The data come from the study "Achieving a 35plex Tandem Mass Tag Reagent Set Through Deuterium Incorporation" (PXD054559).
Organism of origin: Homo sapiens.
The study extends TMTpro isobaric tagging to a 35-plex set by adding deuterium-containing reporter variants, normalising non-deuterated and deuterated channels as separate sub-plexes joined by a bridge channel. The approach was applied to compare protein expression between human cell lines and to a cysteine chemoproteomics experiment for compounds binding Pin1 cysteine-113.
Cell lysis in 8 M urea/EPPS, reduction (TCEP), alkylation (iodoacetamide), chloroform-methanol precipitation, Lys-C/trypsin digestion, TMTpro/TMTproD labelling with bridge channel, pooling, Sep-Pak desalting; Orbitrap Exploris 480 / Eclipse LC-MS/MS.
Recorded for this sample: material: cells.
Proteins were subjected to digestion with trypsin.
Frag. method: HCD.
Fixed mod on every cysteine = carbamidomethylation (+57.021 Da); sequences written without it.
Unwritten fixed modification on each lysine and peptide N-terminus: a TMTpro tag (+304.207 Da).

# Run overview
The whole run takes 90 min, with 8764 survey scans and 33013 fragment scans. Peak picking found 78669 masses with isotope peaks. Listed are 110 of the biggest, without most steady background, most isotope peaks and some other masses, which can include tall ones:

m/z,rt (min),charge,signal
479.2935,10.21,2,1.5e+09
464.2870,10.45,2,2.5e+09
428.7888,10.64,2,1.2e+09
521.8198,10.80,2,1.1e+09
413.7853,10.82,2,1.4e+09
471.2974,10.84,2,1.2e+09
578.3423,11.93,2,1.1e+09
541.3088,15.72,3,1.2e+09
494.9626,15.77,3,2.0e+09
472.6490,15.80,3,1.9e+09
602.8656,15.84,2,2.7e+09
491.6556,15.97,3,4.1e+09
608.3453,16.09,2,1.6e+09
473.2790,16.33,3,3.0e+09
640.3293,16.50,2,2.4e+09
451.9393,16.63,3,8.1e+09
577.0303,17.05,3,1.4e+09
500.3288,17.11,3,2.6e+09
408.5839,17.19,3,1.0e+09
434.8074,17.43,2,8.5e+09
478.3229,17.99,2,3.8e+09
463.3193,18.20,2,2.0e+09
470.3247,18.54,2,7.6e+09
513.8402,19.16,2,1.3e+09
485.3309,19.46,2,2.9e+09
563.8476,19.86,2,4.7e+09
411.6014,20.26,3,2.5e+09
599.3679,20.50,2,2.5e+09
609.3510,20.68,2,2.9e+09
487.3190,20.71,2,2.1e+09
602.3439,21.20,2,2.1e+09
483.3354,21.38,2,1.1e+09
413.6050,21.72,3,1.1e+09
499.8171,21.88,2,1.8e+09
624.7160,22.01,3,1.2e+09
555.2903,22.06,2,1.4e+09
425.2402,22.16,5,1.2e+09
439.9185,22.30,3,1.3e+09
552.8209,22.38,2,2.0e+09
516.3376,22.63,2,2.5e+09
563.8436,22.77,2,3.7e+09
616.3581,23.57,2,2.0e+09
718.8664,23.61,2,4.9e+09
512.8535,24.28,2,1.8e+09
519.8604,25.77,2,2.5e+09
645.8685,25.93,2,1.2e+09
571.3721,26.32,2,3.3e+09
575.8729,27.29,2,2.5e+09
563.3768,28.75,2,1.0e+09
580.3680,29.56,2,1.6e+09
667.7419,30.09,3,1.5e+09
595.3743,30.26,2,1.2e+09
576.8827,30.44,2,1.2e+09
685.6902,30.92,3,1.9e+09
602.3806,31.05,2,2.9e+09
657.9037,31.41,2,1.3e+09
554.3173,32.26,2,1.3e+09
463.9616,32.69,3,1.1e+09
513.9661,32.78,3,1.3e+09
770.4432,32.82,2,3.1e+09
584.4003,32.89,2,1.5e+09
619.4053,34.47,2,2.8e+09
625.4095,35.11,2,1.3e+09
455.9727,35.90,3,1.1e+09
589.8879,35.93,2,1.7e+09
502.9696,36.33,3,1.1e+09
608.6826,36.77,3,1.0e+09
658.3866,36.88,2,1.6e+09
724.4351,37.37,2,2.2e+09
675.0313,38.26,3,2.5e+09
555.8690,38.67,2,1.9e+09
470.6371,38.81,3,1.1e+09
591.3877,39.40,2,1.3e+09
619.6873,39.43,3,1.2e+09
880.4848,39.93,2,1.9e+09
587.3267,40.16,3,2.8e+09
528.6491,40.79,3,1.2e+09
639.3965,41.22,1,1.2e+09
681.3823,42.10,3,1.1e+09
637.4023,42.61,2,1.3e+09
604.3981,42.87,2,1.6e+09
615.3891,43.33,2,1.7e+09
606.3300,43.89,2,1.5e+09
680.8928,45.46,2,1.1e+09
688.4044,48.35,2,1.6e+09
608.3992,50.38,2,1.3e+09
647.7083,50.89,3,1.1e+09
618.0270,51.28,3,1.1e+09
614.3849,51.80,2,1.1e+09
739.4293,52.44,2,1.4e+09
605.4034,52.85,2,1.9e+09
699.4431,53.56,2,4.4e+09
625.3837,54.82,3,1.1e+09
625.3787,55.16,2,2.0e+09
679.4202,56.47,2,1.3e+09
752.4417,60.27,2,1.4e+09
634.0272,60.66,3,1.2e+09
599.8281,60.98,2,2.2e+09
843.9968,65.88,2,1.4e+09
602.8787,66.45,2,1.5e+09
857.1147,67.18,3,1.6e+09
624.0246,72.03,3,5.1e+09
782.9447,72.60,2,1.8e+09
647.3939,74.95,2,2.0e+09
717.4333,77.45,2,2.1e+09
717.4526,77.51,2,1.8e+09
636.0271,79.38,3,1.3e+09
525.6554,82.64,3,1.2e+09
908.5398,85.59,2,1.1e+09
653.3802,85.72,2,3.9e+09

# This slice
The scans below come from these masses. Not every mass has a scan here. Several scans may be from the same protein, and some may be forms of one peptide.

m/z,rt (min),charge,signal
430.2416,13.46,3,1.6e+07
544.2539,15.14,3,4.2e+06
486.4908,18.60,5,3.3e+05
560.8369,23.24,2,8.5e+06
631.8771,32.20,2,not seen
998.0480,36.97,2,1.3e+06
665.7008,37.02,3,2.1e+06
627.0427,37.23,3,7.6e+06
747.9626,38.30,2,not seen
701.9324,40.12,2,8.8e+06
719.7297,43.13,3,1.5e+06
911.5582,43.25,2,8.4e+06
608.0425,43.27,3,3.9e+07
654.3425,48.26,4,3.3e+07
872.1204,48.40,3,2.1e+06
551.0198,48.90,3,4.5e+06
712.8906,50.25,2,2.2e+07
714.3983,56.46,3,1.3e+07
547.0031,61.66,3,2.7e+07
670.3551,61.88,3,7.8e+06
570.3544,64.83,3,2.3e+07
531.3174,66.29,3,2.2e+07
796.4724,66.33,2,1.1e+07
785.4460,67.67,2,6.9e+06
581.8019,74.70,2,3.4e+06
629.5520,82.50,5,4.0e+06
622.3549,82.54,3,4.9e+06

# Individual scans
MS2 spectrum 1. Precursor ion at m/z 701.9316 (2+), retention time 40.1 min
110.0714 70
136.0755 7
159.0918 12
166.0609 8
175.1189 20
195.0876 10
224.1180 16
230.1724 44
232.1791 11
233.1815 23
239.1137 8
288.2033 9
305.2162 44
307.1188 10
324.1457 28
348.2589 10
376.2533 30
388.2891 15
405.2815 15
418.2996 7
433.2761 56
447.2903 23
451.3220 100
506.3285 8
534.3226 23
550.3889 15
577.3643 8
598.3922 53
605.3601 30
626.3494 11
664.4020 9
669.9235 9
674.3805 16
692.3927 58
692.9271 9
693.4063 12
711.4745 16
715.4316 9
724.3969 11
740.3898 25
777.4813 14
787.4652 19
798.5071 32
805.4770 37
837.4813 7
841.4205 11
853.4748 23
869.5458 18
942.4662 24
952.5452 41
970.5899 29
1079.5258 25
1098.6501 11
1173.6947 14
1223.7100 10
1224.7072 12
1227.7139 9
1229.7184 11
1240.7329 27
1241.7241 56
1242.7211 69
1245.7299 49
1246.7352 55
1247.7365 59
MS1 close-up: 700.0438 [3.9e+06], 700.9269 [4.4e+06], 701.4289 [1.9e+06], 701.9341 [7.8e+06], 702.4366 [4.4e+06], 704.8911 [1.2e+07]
Rank 1: QTASIFK, almost certain
Protein: Methyl-CpG-binding domain protein 2 (MBD2, Q9UBB5) (or a close relative)
Peak labels: 305.2162 [tag ion] | 405.2815 [a1] | 433.2761 [b1] | 451.3220 [y1] | 506.3285 [a2] | 534.3226 [b2] | 577.3643 [a3] | 598.3922 [y2] | 605.3601 [b3] | 664.4020 [a4] | 674.3805 [b4-H2O] | 692.3927 [b4] | 692.9271 [prec-H2O^2] | 711.4745 [y3] | 777.4813 [a5] | 787.4652 [b5-H2O] | 798.5071 [y4] | 805.4770 [b5] | 869.5458 [y5] | 952.5452 [b6] | 970.5899 [y6]

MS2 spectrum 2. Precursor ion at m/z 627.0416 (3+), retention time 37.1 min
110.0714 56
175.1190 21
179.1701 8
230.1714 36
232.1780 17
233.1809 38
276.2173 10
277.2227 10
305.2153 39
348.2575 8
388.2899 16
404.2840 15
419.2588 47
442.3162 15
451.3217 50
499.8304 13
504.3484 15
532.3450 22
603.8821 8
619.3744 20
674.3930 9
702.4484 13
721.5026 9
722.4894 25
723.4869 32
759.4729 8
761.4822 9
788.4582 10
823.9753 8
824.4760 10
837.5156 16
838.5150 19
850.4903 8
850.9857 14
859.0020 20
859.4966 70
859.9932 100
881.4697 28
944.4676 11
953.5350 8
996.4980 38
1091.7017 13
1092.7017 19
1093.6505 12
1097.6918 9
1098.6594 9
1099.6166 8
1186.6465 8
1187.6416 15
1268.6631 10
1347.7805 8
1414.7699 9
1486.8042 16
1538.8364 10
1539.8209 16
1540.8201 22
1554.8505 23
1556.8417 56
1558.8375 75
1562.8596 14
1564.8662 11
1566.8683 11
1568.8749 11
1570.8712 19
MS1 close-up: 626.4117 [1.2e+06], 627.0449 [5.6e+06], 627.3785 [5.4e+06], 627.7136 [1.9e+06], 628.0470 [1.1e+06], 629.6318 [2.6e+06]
Rank 1: NISFN(deam)DKK, almost certain
Protein: Ezrin (EZR, P15311) (or a close relative)
Peak labels: 305.2153 [tag ion] | 419.2588 [b1] | 442.3162 [y2^2] | 451.3217 [y1] | 499.8304 [y3^2] | 504.3484 [a2] | 532.3450 [b2] | 619.3744 [b3] | 674.3930 [y6^2] | 881.4697 [b5] | 996.4980 [b6] | 1347.7805 [y6]

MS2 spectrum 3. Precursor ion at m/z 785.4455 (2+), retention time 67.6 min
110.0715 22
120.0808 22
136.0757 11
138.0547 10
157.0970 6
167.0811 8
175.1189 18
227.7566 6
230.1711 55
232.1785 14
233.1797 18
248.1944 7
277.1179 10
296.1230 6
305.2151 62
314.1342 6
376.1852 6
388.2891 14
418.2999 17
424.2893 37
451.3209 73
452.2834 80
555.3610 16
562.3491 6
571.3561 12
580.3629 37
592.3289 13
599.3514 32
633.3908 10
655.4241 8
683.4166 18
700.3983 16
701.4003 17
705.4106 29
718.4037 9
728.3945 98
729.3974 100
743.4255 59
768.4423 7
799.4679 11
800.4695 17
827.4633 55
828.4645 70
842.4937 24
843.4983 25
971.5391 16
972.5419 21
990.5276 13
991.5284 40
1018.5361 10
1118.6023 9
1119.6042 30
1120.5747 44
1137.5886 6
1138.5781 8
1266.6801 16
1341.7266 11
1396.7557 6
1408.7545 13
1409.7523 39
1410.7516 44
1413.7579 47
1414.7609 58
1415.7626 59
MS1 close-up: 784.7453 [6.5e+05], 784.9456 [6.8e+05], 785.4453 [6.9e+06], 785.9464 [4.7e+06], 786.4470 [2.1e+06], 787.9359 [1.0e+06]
Rank 1: FFEVYEK, almost certain
Protein: Serine/threonine-protein kinase Nek1 (NEK1, Q96PY6)
Peak labels: 120.0808 [immonium F] | 136.0757 [immonium Y] | 305.2151 [tag ion] | 376.1852 [internal FEV] | 424.2893 [a1] | 451.3209 [y1] | 452.2834 [b1] | 562.3491 [y2-H2O] | 571.3561 [a2] | 580.3629 [y2] | 599.3514 [b2] | 700.3983 [a3] | 728.3945 [b3] | 743.4255 [y3] | 799.4679 [a4] | 827.4633 [b4] | 842.4937 [y4] | 843.4983 [y4 M+1] | 971.5391 [y5] | 990.5276 [b5] | 1118.6023 [y6]

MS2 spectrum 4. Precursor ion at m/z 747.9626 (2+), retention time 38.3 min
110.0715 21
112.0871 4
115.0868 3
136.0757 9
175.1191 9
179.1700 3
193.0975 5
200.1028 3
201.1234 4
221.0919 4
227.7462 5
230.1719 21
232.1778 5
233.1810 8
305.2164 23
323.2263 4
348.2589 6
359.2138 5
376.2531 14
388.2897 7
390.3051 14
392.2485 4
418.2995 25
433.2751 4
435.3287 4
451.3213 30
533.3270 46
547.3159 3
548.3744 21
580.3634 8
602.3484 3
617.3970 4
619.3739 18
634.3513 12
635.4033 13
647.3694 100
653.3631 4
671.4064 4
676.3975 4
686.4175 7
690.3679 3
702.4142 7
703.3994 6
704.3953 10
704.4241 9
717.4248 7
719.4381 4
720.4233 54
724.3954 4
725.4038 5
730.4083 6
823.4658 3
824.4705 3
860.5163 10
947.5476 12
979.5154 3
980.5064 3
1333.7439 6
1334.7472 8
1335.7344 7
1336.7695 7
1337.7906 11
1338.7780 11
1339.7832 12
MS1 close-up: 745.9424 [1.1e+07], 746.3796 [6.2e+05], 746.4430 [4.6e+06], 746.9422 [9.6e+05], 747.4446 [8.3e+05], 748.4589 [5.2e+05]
Rank 1: AGNSLLSPK, almost certain
Protein: Guanine nucleotide exchange factor VAV3 (VAV3, Q9UKW4)
Peak labels: 305.2164 [tag ion] | 348.2589 [a1] | 376.2531 [b1] | 433.2751 [b2] | 451.3213 [y1] | 547.3159 [b3] | 548.3744 [y2] | 617.3970 [y3-H2O] | 634.3513 [b4] | 635.4033 [y3] | 730.4083 [b5-NH3] | 860.5163 [b6] | 947.5476 [b7]

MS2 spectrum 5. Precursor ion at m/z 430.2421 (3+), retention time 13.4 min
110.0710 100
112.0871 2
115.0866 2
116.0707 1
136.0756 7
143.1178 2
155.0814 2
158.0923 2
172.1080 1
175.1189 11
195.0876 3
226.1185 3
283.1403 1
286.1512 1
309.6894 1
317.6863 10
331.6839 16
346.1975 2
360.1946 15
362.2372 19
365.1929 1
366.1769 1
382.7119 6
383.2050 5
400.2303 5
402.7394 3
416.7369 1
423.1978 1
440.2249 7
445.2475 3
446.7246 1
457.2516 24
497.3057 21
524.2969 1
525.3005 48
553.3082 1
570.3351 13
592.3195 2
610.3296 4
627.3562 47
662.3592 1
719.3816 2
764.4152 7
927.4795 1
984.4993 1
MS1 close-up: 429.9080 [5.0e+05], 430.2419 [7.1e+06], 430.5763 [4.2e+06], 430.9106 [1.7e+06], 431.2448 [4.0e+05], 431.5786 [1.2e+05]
Rank 1: GYHGLGPQR, almost certain
Protein: E2F-associated phosphoprotein (EAPP, Q56P03)
Peak labels: 110.0710 [immonium H] | 112.0871 [immonium R-NH3] | 136.0756 [immonium Y] | 155.0814 [internal GP] | 158.0923 [y1-NH3] | 175.1189 [y1] | 195.0876 [internal HG] | 226.1185 [internal PQ] | 283.1403 [internal GPQ] | 286.1512 [y2-NH3] | 331.6839 [b3^2] | 360.1946 [b4^2] | 362.2372 [b1] | 365.1929 [internal HGLG] | 382.7119 [y7^2] | 383.2050 [y3-NH3] | 400.2303 [y3] | 416.7369 [b5^2] | 440.2249 [y4-NH3] | 445.2475 [b6^2] | 457.2516 [y4] | 497.3057 [a2] | 525.3005 [b2] | 553.3082 [y5-NH3] | 570.3351 [y5] | 610.3296 [y6-NH3] | 627.3562 [y6] | 662.3592 [b3] | 719.3816 [b4] | 764.4152 [y7] | 927.4795 [y8]

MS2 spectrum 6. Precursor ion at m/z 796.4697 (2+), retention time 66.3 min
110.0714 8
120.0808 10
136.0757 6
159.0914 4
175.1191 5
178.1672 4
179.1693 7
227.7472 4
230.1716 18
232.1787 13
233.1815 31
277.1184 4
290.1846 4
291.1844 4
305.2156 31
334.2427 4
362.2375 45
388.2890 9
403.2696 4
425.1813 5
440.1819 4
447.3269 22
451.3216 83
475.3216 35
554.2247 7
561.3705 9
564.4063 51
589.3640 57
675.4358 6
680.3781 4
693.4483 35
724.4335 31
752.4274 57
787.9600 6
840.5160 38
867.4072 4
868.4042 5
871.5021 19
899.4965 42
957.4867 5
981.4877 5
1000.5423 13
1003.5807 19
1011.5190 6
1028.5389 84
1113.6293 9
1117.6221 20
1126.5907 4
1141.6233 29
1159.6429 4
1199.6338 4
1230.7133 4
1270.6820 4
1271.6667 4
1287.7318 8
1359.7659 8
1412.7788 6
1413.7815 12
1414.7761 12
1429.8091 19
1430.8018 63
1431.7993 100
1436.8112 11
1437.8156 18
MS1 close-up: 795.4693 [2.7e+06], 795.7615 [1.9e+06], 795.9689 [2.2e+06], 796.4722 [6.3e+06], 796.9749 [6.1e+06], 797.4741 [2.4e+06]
Rank 1: GINYFEIK, almost certain
Protein: Ezrin (EZR, P15311)
Peak labels: 120.0808 [immonium F] | 136.0757 [immonium Y] | 277.1184 [internal FE] | 305.2156 [tag ion] | 334.2427 [a1] | 362.2375 [b1] | 425.1813 [internal NYF] | 440.1819 [internal YFE] | 447.3269 [a2] | 451.3216 [y1] | 475.3216 [b2] | 554.2247 [internal NYFE] | 561.3705 [a3] | 564.4063 [y2] | 589.3640 [b3] | 675.4358 [y3-H2O] | 693.4483 [y3] | 724.4335 [a4] | 752.4274 [b4] | 787.9600 [prec-NH3^2] | 840.5160 [y4] | 871.5021 [a5] | 899.4965 [b5] | 1000.5423 [a6] | 1003.5807 [y5] | 1011.5190 [b6-NH3] | 1028.5389 [b6] | 1113.6293 [a7] | 1117.6221 [y6] | 1141.6233 [b7] | 1230.7133 [y7]

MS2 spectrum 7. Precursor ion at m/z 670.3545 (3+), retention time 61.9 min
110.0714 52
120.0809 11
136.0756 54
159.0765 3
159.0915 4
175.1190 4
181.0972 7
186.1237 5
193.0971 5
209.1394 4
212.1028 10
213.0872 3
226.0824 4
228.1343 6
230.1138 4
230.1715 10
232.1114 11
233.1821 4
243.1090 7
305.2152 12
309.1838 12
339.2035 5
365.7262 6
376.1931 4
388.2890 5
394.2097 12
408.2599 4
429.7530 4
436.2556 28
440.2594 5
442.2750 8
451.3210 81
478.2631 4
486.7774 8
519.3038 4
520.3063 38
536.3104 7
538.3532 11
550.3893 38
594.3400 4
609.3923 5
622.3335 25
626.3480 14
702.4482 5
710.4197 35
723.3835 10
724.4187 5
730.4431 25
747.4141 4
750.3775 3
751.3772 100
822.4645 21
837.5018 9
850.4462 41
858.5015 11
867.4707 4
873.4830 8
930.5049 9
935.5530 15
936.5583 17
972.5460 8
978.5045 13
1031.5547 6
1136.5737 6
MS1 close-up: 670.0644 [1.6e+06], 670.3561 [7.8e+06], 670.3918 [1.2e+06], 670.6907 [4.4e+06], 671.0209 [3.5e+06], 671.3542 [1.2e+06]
Rank 1: MWEVQTGYCVK, almost certain
Protein: Platelet-activating factor acetylhydrolase IB subunit beta (PAFAH1B1, P43034)
Peak labels: 136.0756 [immonium Y] | 159.0765 [internal TG] | 159.0915 [immonium W] | 212.1028 [internal QT-H2O] | 228.1343 [internal VQ] | 230.1138 [internal QT] | 305.2152 [tag ion] | 408.2599 [a1] | 436.2556 [b1] | 451.3210 [y1] | 550.3893 [y2] | 594.3400 [a2] | 622.3335 [b2] | 710.4197 [y3] | 723.3835 [a3] | 751.3772 [b3] | 850.4462 [b4] | 873.4830 [y4] | 930.5049 [y5] | 978.5045 [b5] | 1031.5547 [y6] | 1136.5737 [b7]
Looks chimeric with: YSAPVIHVLDASK [z=3] - 538.3532 [y2] | 609.3923 [y3] | 626.3480 [b3] | 724.4187 [y4] | 822.4645 [b5] | 837.5018 [y5] | 935.5530 [b6]

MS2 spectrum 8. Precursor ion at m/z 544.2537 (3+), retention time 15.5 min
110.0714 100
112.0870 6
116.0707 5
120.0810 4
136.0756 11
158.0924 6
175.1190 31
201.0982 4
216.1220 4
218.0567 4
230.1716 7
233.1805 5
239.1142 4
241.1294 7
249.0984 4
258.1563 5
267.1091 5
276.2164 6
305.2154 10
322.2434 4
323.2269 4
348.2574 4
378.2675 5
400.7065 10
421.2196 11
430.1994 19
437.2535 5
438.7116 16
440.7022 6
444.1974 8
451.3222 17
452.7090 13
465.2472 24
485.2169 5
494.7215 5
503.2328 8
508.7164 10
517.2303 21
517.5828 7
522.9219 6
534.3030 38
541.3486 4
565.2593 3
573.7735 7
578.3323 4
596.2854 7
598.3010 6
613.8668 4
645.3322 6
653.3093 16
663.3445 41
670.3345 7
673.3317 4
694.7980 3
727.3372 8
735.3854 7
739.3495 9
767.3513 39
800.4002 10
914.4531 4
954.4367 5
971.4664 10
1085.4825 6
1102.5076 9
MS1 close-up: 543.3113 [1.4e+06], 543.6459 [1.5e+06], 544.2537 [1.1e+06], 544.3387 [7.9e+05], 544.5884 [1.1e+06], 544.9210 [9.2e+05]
Rank 1: CMGNHELYM(ox)R, almost certain
Protein: Ezrin (EZR, P15311) (or a close relative)
Peak labels: 110.0714 [immonium H] | 112.0870 [immonium R-NH3] | 136.0756 [immonium Y] | 158.0924 [y1-NH3] | 175.1190 [y1] | 239.1142 [internal HE-CO] | 249.0984 [internal HE-H2O] | 258.1563 [y2-CH4SO] | 267.1091 [internal HE] | 305.2154 [tag ion] | 421.2196 [y3-CH4SO] | 437.2535 [a1] | 444.1974 [b5-NH3^2] | 452.7090 [b5^2] | 465.2472 [b1] | 485.2169 [y3] | 508.7164 [b6-NH3^2] | 517.2303 [b6^2] | 522.9219 [prec-CH4SO^3] | 534.3030 [y4-CH4SO] | 565.2593 [b7-NH3^2] | 573.7735 [b7^2] | 596.2854 [b2] | 598.3010 [y4] | 653.3093 [b3] | 663.3445 [y5-CH4SO] | 727.3372 [y5] | 767.3513 [b4] | 914.4531 [y7-CH4SO] | 971.4664 [y8-CH4SO] | 1102.5076 [y9-CH4SO]

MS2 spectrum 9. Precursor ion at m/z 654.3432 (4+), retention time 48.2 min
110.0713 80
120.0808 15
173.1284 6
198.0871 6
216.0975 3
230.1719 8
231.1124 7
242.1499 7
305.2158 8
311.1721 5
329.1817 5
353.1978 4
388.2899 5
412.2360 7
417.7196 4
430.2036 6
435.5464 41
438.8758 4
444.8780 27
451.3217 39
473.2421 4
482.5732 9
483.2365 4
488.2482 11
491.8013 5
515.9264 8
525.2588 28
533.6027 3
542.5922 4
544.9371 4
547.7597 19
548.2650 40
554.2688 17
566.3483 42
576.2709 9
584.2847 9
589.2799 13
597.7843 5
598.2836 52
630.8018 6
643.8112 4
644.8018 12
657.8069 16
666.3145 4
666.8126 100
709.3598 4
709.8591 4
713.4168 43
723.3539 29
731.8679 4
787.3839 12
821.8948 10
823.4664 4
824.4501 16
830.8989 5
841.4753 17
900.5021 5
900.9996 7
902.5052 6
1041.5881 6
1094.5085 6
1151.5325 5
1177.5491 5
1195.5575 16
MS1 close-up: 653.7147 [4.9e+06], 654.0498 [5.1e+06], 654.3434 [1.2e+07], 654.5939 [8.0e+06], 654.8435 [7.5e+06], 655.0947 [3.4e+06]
Rank 1: ERDEMETHLQSLQFDK, almost certain
Protein: Golgin subfamily A member 3 (GOLGA3, Q08378)
Peak labels: 110.0713 [immonium H] | 120.0808 [immonium F] | 198.0871 [internal QS-H2O] | 216.0975 [internal QS] | 242.1499 [internal LQ] | 305.2158 [tag ion] | 311.1721 [internal LQS-H2O] | 329.1817 [internal LQS] | 353.1978 [b3^2] | 412.2360 [y4-H2O^2] | 417.7196 [b4^2] | 444.8780 [b8^3] | 451.3217 [y1] | 482.5732 [b9^3] | 483.2365 [b5^2] | 525.2588 [b10^3] | 547.7597 [b6^2] | 554.2688 [b11^3] | 566.3483 [y2] | 589.2799 [b7-H2O^2] | 598.2836 [b7^2] | 657.8069 [b8-H2O^2] | 666.8126 [b8^2] | 713.4168 [y3] | 723.3539 [b9^2] | 787.3839 [b10^2] | 821.8948 [b11-H2O^2] | 823.4664 [y4-H2O] | 824.4501 [y4-NH3] | 830.8989 [b11^2] | 841.4753 [y4] | 1041.5881 [y6] | 1094.5085 [b6] | 1177.5491 [b7-H2O] | 1195.5575 [b7]

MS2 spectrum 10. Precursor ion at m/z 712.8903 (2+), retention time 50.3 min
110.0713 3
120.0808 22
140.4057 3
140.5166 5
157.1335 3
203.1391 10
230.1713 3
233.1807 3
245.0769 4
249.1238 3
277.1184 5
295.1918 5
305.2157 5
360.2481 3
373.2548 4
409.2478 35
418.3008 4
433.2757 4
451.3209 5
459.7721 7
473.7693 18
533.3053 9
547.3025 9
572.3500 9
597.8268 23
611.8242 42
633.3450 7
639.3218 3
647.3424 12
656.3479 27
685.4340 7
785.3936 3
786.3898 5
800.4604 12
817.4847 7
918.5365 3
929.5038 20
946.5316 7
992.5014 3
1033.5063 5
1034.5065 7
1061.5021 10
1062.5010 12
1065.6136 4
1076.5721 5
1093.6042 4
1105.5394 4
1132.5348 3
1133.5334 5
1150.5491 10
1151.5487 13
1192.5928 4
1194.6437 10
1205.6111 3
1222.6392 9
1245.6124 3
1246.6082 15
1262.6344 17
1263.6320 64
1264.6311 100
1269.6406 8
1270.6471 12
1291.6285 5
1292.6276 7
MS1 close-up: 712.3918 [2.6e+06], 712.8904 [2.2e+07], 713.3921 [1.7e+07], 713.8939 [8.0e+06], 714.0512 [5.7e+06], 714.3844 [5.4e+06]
Rank 1: QRIDEFEAL, almost certain
Protein: Ezrin (EZR, P15311)
Peak labels: 120.0808 [immonium F] | 203.1391 [y2] | 305.2157 [tag ion] | 409.2478 [b4^2] | 433.2757 [b1] | 473.7693 [b5^2] | 547.3025 [b6^2] | 572.3500 [b2-NH3] | 611.8242 [b7^2] | 647.3424 [b8^2] | 685.4340 [b3-NH3] | 800.4604 [b4-NH3] | 817.4847 [b4] | 918.5365 [a5] | 929.5038 [b5-NH3] | 946.5316 [b5] | 992.5014 [y8] | 1076.5721 [b6-NH3] | 1093.6042 [b6] | 1194.6437 [a7] | 1205.6111 [b7-NH3] | 1222.6392 [b7]

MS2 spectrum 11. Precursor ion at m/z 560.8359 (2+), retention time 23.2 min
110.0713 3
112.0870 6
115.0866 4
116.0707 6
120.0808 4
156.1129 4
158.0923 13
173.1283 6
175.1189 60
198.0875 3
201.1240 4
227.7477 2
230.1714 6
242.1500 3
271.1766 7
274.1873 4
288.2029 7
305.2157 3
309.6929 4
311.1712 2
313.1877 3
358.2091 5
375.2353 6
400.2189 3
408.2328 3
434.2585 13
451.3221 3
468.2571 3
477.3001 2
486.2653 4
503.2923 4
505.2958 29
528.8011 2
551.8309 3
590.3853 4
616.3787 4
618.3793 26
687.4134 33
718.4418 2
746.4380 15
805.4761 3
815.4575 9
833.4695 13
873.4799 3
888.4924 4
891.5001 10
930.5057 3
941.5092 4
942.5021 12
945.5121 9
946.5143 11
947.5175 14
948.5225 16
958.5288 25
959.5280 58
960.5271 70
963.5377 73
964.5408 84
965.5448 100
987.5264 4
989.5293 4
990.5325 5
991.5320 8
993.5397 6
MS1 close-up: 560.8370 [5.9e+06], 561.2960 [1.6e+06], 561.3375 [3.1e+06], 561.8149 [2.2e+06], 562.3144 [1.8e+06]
Rank 1: EALQSLR, almost certain
Protein: Golgin subfamily A member 3 (GOLGA3, Q08378) (or a close relative)
Peak labels: 112.0870 [immonium R-NH3] | 158.0923 [y1-NH3] | 175.1189 [y1] | 271.1766 [y2-NH3] | 288.2029 [y2] | 305.2157 [tag ion] | 313.1877 [internal ALQ] | 358.2091 [y3-NH3] | 375.2353 [y3] | 400.2189 [internal ALQS] | 434.2585 [b1] | 477.3001 [a2] | 486.2653 [y4-NH3] | 503.2923 [y4] | 505.2958 [b2] | 551.8309 [prec-H2O^2] | 590.3853 [a3] | 616.3787 [y5] | 618.3793 [b3] | 687.4134 [y6] | 718.4418 [a4] | 746.4380 [b4] | 805.4761 [a5] | 815.4575 [b5-H2O] | 833.4695 [b5]

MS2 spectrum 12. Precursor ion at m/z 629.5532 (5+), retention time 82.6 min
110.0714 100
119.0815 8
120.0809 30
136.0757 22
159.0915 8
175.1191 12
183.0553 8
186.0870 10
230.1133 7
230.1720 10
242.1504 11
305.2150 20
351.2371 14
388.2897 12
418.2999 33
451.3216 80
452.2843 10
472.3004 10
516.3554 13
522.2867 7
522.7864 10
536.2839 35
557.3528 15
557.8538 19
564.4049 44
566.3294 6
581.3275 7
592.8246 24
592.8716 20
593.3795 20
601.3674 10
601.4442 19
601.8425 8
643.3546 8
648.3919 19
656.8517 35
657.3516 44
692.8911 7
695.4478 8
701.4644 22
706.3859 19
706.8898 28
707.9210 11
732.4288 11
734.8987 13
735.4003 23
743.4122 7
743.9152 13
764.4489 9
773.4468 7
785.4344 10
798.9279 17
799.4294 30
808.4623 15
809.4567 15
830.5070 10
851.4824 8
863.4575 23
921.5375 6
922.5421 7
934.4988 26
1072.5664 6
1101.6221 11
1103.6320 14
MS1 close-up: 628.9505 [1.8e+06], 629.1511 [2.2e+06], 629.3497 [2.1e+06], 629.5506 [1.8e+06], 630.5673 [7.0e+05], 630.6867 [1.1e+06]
Rank 1: LQGEMAHIQVGQMTQAGLLEHLK isolated at M+3, highly likely
Protein: Golgin subfamily A member 3 (GOLGA3, Q08378)
Peak labels: 110.0714 [immonium H] | 186.0870 [internal QG] | 230.1133 [internal TQ] | 242.1504 [internal IQ] | 305.2150 [tag ion] | 351.2371 [y3^2] | 418.2999 [b1] | 451.3216 [y1] | 472.3004 [y5^2] | 536.2839 [b7^2] | 557.3528 [y7^2] | 557.8538 [y7^2 M+1] | 564.4049 [y2] | 592.8246 [b8^2] | 592.8716 [y8^2] | 648.3919 [y9-NH3^2] | 656.8517 [b9^2] | 657.3516 [b9^2 M+1] | 701.4644 [y3] | 706.3859 [b10^2] | 706.8898 [b10^2 M+1] | 732.4288 [b4] | 734.8987 [b11^2] | 735.4003 [b11^2 M+1] | 798.9279 [b12^2] | 799.4294 [b12^2 M+1] | 830.5070 [y4] | 863.4575 [b5] | 934.4988 [b6]

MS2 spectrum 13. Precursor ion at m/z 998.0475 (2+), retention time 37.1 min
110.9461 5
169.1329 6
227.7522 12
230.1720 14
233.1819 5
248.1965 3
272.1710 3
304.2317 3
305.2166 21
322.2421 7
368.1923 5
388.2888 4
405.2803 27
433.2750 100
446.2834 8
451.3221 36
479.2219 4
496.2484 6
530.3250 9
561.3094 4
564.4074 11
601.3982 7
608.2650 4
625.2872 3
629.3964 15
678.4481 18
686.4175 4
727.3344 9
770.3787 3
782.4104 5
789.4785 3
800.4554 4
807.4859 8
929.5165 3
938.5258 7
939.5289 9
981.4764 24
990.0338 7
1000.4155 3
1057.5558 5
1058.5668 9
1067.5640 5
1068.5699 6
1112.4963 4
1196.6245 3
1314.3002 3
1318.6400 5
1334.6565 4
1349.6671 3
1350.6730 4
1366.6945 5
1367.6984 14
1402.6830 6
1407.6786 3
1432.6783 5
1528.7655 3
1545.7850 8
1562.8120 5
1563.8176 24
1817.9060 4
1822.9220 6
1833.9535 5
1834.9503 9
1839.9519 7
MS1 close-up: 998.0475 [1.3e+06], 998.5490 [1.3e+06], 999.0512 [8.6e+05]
Rank 1: QPVGNQEMENLK, almost certain
Protein: Golgin subfamily A member 3 (GOLGA3, Q08378)
Peak labels: 305.2166 [tag ion] | 368.1923 [internal PVGN] | 405.2803 [a1] | 433.2750 [b1] | 451.3221 [y1] | 496.2484 [internal PVGNQ] | 530.3250 [b2] | 564.4074 [y2] | 601.3982 [a3] | 629.3964 [b3] | 678.4481 [y3] | 686.4175 [b4] | 789.4785 [y4-H2O] | 800.4554 [b5] | 807.4859 [y4] | 938.5258 [y5] | 1057.5558 [b7] | 1067.5640 [y6] | 1068.5699 [y6 M+1] | 1349.6671 [y9-NH3] | 1350.6730 [y9-NH3 M+1] | 1366.6945 [y9] | 1545.7850 [y11-NH3] | 1562.8120 [y11]

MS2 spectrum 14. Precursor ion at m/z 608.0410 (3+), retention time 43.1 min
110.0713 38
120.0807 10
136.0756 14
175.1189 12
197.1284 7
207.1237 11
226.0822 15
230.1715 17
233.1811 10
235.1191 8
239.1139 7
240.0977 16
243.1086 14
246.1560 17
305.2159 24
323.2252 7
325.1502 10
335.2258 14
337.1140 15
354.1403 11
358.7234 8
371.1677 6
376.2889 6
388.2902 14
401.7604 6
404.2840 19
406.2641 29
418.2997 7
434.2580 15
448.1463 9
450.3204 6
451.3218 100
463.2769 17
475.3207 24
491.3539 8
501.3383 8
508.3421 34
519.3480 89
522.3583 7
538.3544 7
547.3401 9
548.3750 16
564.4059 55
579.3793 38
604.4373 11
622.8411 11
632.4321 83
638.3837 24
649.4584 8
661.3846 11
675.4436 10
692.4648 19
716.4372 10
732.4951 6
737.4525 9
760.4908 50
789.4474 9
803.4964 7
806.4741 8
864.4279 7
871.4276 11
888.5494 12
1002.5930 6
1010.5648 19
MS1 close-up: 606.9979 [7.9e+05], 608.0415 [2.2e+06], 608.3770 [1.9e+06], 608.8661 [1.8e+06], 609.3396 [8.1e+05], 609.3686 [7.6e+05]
Rank 1: TLLQQNQQLK, almost certain
Protein: Golgin subfamily A member 3 (GOLGA3, Q08378)
Peak labels: 243.1086 [internal QN] | 305.2159 [tag ion] | 371.1677 [internal QQN] | 406.2641 [b1] | 451.3218 [y1] | 491.3539 [a2] | 501.3383 [b2-H2O] | 519.3480 [b2] | 564.4059 [y2] | 604.4373 [a3] | 632.4321 [b3] | 675.4436 [y3-NH3] | 692.4648 [y3] | 732.4951 [a4] | 760.4908 [b4] | 803.4964 [y4-NH3] | 888.5494 [b5] | 1002.5930 [b6]

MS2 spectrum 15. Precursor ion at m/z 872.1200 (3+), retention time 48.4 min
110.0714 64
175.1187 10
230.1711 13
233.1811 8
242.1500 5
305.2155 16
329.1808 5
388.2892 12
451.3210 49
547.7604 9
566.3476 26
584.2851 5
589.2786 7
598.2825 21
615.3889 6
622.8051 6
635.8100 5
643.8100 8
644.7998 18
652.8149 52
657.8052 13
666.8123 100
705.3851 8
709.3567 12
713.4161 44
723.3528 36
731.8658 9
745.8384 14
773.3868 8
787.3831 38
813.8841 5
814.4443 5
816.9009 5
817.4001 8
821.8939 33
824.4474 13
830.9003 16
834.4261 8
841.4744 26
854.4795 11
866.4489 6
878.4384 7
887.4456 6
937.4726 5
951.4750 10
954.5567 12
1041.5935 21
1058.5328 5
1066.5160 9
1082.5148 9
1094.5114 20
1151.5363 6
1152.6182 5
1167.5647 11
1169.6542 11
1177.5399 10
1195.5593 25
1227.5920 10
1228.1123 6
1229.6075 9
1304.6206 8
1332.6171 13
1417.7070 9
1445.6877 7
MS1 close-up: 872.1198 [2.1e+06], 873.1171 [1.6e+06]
Same neutral mass as scan 9, at another charge and at about the same time. The peaks in common include scan 9's b9^2, b10^2, b11^2, y1, y2, y3, y4 and y6.
Rank 1: ERDEMETHLQSLQFDK, almost certain
Protein: Golgin subfamily A member 3 (GOLGA3, Q08378)
Peak labels: 110.0714 [immonium H] | 242.1500 [internal LQ] | 305.2155 [tag ion] | 329.1808 [internal LQS] | 451.3210 [y1] | 547.7604 [b6^2] | 566.3476 [y2] | 589.2786 [b7-H2O^2] | 598.2825 [b7^2] | 657.8052 [b8-H2O^2] | 666.8123 [b8^2] | 705.3851 [b3] | 713.4161 [y3] | 723.3528 [b9^2] | 787.3831 [b10^2] | 817.4001 [b4-NH3] | 821.8939 [b11-H2O^2] | 824.4474 [y4-NH3] | 830.9003 [b11^2] | 834.4261 [b4] | 841.4744 [y4] | 866.4489 [prec-NH3^3] | 878.4384 [b12-H2O^2] | 887.4456 [b12^2] | 951.4750 [b13^2] | 954.5567 [y5] | 1041.5935 [y6] | 1066.5160 [a6] | 1082.5148 [b15^2] | 1094.5114 [b6] | 1152.6182 [y7-NH3] | 1167.5647 [a7] | 1169.6542 [y7] | 1177.5399 [b7-H2O] | 1195.5593 [b7] | 1304.6206 [a8] | 1332.6171 [b8] | 1417.7070 [a9] | 1445.6877 [b9]

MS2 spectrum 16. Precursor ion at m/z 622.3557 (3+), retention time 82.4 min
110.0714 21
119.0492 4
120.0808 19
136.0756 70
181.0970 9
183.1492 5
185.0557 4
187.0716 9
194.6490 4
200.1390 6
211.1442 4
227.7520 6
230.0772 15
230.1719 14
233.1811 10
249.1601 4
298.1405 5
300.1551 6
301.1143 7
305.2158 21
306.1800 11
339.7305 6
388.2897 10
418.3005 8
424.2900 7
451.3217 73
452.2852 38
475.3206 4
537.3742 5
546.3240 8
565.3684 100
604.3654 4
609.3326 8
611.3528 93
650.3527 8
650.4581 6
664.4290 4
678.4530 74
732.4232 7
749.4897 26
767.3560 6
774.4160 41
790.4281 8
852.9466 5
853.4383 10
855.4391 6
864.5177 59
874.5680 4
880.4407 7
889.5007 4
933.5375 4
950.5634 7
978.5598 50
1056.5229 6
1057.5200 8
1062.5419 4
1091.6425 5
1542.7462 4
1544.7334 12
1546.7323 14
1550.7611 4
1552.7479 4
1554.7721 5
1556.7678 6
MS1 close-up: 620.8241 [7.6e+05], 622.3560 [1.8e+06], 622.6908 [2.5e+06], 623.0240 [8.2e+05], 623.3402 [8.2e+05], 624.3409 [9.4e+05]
Rank 1: FLLADNLYCK, almost certain
Protein: Prefoldin subunit 3 (VBP1, P61758)
Peak labels: 120.0808 [immonium F] | 136.0756 [immonium Y] | 187.0716 [internal AD] | 230.0772 [internal DN] | 300.1551 [internal LAD] | 301.1143 [internal ADN] | 305.2158 [tag ion] | 306.1800 [y2^2] | 424.2900 [a1] | 451.3217 [y1] | 452.2852 [b1] | 537.3742 [a2] | 565.3684 [b2] | 611.3528 [y2] | 650.4581 [a3] | 678.4530 [b3] | 749.4897 [b4] | 774.4160 [y3] | 864.5177 [b5] | 950.5634 [a6] | 978.5598 [b6] | 1091.6425 [b7]

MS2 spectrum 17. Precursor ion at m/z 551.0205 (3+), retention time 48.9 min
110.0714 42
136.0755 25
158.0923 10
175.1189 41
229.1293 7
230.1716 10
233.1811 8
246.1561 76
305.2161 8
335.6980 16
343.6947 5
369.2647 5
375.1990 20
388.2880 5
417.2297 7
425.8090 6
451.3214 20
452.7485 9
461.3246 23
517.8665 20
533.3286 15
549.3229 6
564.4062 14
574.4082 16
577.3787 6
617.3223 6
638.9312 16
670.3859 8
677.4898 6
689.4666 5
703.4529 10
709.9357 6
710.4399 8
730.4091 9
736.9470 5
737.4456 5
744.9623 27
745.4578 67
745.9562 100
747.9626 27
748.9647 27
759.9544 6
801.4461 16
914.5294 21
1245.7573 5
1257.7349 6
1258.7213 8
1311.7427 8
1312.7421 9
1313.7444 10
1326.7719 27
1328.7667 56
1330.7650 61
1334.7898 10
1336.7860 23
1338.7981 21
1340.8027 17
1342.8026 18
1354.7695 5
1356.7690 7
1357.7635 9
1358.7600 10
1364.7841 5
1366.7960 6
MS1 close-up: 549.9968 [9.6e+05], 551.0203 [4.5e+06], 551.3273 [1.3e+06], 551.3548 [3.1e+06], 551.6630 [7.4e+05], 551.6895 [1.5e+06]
Rank 1: KIALLEEAR, almost certain
Protein: Ezrin (EZR, P15311) (or a close relative)
Peak labels: 158.0923 [y1-NH3] | 175.1189 [y1] | 229.1293 [y2-NH3] | 246.1561 [y2] | 305.2161 [tag ion] | 369.2647 [b1^2] | 375.1990 [y3] | 425.8090 [b2^2] | 461.3246 [b3^2] | 517.8665 [b4^2] | 574.4082 [b5^2] | 617.3223 [y5] | 638.9312 [b6^2] | 703.4529 [b7^2] | 730.4091 [y6] | 801.4461 [y7] | 914.5294 [y8]

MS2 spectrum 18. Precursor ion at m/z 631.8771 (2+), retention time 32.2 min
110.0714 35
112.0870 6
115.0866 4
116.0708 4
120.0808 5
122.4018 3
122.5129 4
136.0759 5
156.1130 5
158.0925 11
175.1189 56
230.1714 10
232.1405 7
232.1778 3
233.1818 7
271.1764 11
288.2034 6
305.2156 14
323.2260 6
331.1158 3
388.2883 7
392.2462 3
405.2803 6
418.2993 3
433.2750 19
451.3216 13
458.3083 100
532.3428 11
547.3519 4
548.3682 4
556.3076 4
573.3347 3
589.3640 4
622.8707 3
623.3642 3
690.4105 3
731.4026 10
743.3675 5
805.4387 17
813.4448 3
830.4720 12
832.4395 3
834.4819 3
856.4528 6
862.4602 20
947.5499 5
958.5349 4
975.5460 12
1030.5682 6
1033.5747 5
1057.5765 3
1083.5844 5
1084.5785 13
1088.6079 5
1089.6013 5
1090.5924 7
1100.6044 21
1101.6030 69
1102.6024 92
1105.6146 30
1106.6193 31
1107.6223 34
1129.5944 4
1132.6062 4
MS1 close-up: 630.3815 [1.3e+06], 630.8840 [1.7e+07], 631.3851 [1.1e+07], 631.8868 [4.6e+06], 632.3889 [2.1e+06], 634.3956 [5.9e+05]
Rank 1: QVGTDGLLR, almost certain
Protein: Polycomb group protein ASXL1 (ASXL1, Q8IXJ9)
Peak labels: 112.0870 [immonium R-NH3] | 158.0925 [y1-NH3] | 175.1189 [y1] | 271.1764 [y2-NH3] | 288.2034 [y2] | 305.2156 [tag ion] | 405.2803 [a1] | 433.2750 [b1] | 458.3083 [y4] | 532.3428 [b2] | 556.3076 [y5-NH3] | 573.3347 [y5] | 589.3640 [b3] | 622.8707 [prec-H2O^2] | 623.3642 [prec-NH3^2] | 690.4105 [b4] | 731.4026 [y7] | 805.4387 [b5] | 813.4448 [y8-NH3] | 830.4720 [y8] | 862.4602 [b6] | 947.5499 [a7] | 975.5460 [b7]

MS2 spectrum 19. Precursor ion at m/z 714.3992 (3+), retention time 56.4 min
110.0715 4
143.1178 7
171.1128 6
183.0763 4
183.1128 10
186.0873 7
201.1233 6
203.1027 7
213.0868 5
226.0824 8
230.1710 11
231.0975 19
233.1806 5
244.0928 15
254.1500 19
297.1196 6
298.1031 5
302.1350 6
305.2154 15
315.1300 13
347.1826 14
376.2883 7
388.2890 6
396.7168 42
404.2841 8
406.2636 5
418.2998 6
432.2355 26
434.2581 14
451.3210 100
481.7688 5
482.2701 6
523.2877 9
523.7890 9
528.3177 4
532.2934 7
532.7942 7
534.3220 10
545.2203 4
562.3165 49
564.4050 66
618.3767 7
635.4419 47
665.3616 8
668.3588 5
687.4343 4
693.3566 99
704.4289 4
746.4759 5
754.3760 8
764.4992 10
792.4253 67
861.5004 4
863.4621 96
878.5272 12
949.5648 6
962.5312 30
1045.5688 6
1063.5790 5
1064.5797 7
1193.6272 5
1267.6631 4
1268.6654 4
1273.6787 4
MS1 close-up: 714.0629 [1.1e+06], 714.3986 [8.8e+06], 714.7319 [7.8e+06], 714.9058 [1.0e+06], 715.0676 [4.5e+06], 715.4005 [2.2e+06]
Rank 1: EQMVAVTEANEALK, almost certain
Protein: Golgin subfamily A member 3 (GOLGA3, Q08378)
Peak labels: 143.1178 [internal VA-CO] | 171.1128 [internal VA] | 183.1128 [internal VT-H2O] | 186.0873 [internal AN] | 201.1233 [internal VT] | 203.1027 [internal TE-CO] | 213.0868 [internal TE-H2O] | 226.0824 [internal NE-H2O] | 231.0975 [internal TE] | 244.0928 [internal NE] | 297.1196 [internal EAN-H2O] | 302.1350 [internal TEA] | 305.2154 [tag ion] | 315.1300 [internal EAN] | 406.2636 [a1] | 434.2581 [b1] | 451.3210 [y1] | 534.3220 [a2] | 562.3165 [b2] | 564.4050 [y2] | 635.4419 [y3] | 665.3616 [a3] | 693.3566 [b3] | 746.4759 [y4-H2O] | 792.4253 [b4] | 861.5004 [y5-NH3] | 863.4621 [b5] | 878.5272 [y5] | 949.5648 [y6] | 962.5312 [b6] | 1045.5688 [b7-H2O] | 1063.5790 [b7] | 1064.5797 [b7 M+1]

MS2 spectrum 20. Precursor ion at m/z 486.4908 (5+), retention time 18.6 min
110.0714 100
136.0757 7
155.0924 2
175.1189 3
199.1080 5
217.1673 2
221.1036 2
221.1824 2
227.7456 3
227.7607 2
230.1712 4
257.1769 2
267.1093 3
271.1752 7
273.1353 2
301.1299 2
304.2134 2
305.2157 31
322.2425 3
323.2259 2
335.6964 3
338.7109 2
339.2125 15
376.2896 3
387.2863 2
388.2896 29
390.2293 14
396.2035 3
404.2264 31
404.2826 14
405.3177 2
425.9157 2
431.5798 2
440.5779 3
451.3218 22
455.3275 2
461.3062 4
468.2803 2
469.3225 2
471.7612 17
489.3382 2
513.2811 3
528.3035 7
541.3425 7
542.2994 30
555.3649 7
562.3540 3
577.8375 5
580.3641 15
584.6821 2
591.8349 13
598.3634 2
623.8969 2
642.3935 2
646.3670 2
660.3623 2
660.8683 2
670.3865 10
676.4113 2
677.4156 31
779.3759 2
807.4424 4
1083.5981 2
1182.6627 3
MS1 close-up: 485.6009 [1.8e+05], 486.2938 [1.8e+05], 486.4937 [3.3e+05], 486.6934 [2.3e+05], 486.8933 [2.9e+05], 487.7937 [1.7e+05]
Rank 1: VHEHYLVHKPEK, almost certain
Protein: Quinone oxidoreductase-like protein 1 (CRYZL1, O95825)
Peak labels: 110.0714 [immonium H] | 136.0757 [immonium Y] | 267.1093 [internal HE] | 271.1752 [b2^2] | 273.1353 [internal HY-CO] | 301.1299 [internal HY] | 305.2157 [tag ion] | 335.6964 [b3^2] | 339.2125 [y3^2] | 376.2896 [a1] | 404.2264 [b4^2] | 404.2826 [b1] | 440.5779 [b8^3] | 451.3218 [y1] | 513.2811 [internal HYLV] | 541.3425 [b2] | 542.2994 [b6^2] | 555.3649 [y4^2] | 562.3540 [y2-H2O] | 580.3641 [y2] | 584.6821 [b9^3] | 591.8349 [b7^2] | 623.8969 [y5^2] | 642.3935 [a3] | 660.3623 [b8^2] | 660.8683 [b8^2 M+1] | 670.3865 [b3] | 677.4156 [y3] | 807.4424 [b4] | 1083.5981 [b6] | 1182.6627 [b7]

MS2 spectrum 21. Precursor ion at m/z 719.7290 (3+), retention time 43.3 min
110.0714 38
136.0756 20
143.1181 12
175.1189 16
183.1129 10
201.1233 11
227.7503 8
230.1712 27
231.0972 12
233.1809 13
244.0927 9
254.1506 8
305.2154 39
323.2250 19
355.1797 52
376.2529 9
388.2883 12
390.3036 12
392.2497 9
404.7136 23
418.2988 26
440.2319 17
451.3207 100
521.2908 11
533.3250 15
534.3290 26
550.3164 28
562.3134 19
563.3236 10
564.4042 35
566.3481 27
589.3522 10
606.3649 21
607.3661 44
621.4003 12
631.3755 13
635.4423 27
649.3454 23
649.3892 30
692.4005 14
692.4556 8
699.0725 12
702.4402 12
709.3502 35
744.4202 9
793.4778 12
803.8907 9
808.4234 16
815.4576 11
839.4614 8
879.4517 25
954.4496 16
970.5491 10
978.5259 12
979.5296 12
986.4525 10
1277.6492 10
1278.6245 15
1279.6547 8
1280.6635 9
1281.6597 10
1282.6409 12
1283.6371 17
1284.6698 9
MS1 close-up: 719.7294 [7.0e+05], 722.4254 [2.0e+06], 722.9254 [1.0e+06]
Relative to scan 19, the neutral mass is about 15.99 Da heavier. Recurring here: scan 19's b2, y1, y2 and y3. Moved by the same mass: scan 19's b3 to 709.3502, b4 to 808.4234, b5 to 879.4517, b6 to 978.5259.
Rank 1: EQM(ox)VAVTEANEALK, almost certain
Protein: Golgin subfamily A member 3 (GOLGA3, Q08378)
Peak labels: 305.2154 [tag ion] | 451.3207 [y1] | 562.3134 [b2] | 564.4042 [y2] | 635.4423 [y3] | 709.3502 [b3] | 744.4202 [b4-CH4SO] | 808.4234 [b4] | 815.4576 [b5-CH4SO] | 879.4517 [b5] | 978.5259 [b6] | 979.5296 [b6 M+1] | 1279.6547 [b9] | 1280.6635 [b9 M+1] | 1281.6597 [b9 M+2]

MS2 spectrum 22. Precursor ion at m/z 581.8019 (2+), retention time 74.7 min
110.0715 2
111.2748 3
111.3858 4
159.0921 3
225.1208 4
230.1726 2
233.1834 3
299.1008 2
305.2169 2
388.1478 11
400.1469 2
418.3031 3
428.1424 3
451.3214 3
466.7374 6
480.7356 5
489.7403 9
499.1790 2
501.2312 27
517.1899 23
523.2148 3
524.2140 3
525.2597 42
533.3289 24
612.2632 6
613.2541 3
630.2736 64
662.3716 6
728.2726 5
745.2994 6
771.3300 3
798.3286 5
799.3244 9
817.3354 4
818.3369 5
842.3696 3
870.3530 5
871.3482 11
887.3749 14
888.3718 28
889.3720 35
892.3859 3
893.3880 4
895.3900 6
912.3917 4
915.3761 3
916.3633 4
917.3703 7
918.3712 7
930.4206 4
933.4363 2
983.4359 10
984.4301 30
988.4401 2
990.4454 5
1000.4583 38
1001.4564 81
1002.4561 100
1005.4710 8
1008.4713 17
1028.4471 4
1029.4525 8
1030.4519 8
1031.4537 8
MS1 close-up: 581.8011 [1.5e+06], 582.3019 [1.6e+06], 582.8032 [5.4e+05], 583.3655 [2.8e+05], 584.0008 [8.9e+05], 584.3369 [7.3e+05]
Rank 1: IDEFEAL with a sodium ion in place of a proton (+21.982 Da); the site is not settled, more likely than not
Protein: Ezrin (EZR, P15311) (or a close relative), if the peptide is right
Peak labels: 305.2169 [tag ion] | 418.3031 [b1] | 501.2312 [y4] | 533.3289 [b2] | 612.2632 [y5-H2O] | 630.2736 [y5] | 662.3716 [b3] | 745.2994 [y6]

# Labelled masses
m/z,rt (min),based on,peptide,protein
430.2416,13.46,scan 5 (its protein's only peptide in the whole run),GYHGLGPQR,EAPP (rests on one peptide)
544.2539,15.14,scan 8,CMGNHELYM(ox)R,EZR (or a close relative)
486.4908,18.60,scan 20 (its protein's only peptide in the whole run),VHEHYLVHKPEK,CRYZL1 (rests on one peptide)
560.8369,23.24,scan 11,EALQSLR,GOLGA3 (or a close relative)
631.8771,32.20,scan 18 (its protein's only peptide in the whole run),QVGTDGLLR,ASXL1 (rests on one peptide)
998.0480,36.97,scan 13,QPVGNQEMENLK,GOLGA3
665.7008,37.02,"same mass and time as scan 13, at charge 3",QPVGNQEMENLK,GOLGA3
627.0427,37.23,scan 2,NISFN(deam)DKK,EZR (or a close relative)
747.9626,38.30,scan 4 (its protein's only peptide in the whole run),AGNSLLSPK,VAV3 (rests on one peptide)
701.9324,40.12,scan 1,QTASIFK,MBD2 (or a close relative)
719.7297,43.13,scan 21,EQM(ox)VAVTEANEALK,GOLGA3
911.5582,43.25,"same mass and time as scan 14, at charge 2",TLLQQNQQLK,GOLGA3
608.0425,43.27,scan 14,TLLQQNQQLK,GOLGA3
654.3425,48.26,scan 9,ERDEMETHLQSLQFDK,GOLGA3
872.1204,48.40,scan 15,ERDEMETHLQSLQFDK,GOLGA3
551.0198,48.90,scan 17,KIALLEEAR,EZR (or a close relative)
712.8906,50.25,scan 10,QRIDEFEAL,EZR
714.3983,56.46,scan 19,EQMVAVTEANEALK,GOLGA3
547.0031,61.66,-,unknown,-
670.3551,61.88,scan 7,MWEVQTGYCVK,PAFAH1B1
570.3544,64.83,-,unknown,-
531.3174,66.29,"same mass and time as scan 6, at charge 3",GINYFEIK,EZR
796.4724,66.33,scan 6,GINYFEIK,EZR
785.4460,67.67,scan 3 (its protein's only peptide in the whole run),FFEVYEK,NEK1 (rests on one peptide)
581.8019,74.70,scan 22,"IDEFEAL, carrying a sodium ion in place of a proton (+21.982 Da) at an undetermined site (uncertain)","EZR (or a close relative), if the peptide is right"
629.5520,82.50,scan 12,LQGEMAHIQVGQMTQAGLLEHLK isolated at M+3,GOLGA3
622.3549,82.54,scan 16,FLLADNLYCK,VBP1

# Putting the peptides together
- Scans 2, 6, 8, 10 and 17: 5 peptides of Ezrin (EZR, P15311). These scans cover residues 202-209, 247-254, 284-293, 427-435 and 578-586 of its 586 residues. 3 of the peptides could also come from a close relative. Scan 22 may belong here too.
- Scans 9, 11, 12, 13, 14, 15, 19 and 21: 6 peptides of Golgin subfamily A member 3 (GOLGA3, Q08378). These scans cover residues 119-125, 592-614, 928-957, 1279-1290 and 1362-1371 of its 1498 residues. 1 of the peptides could also come from a close relative.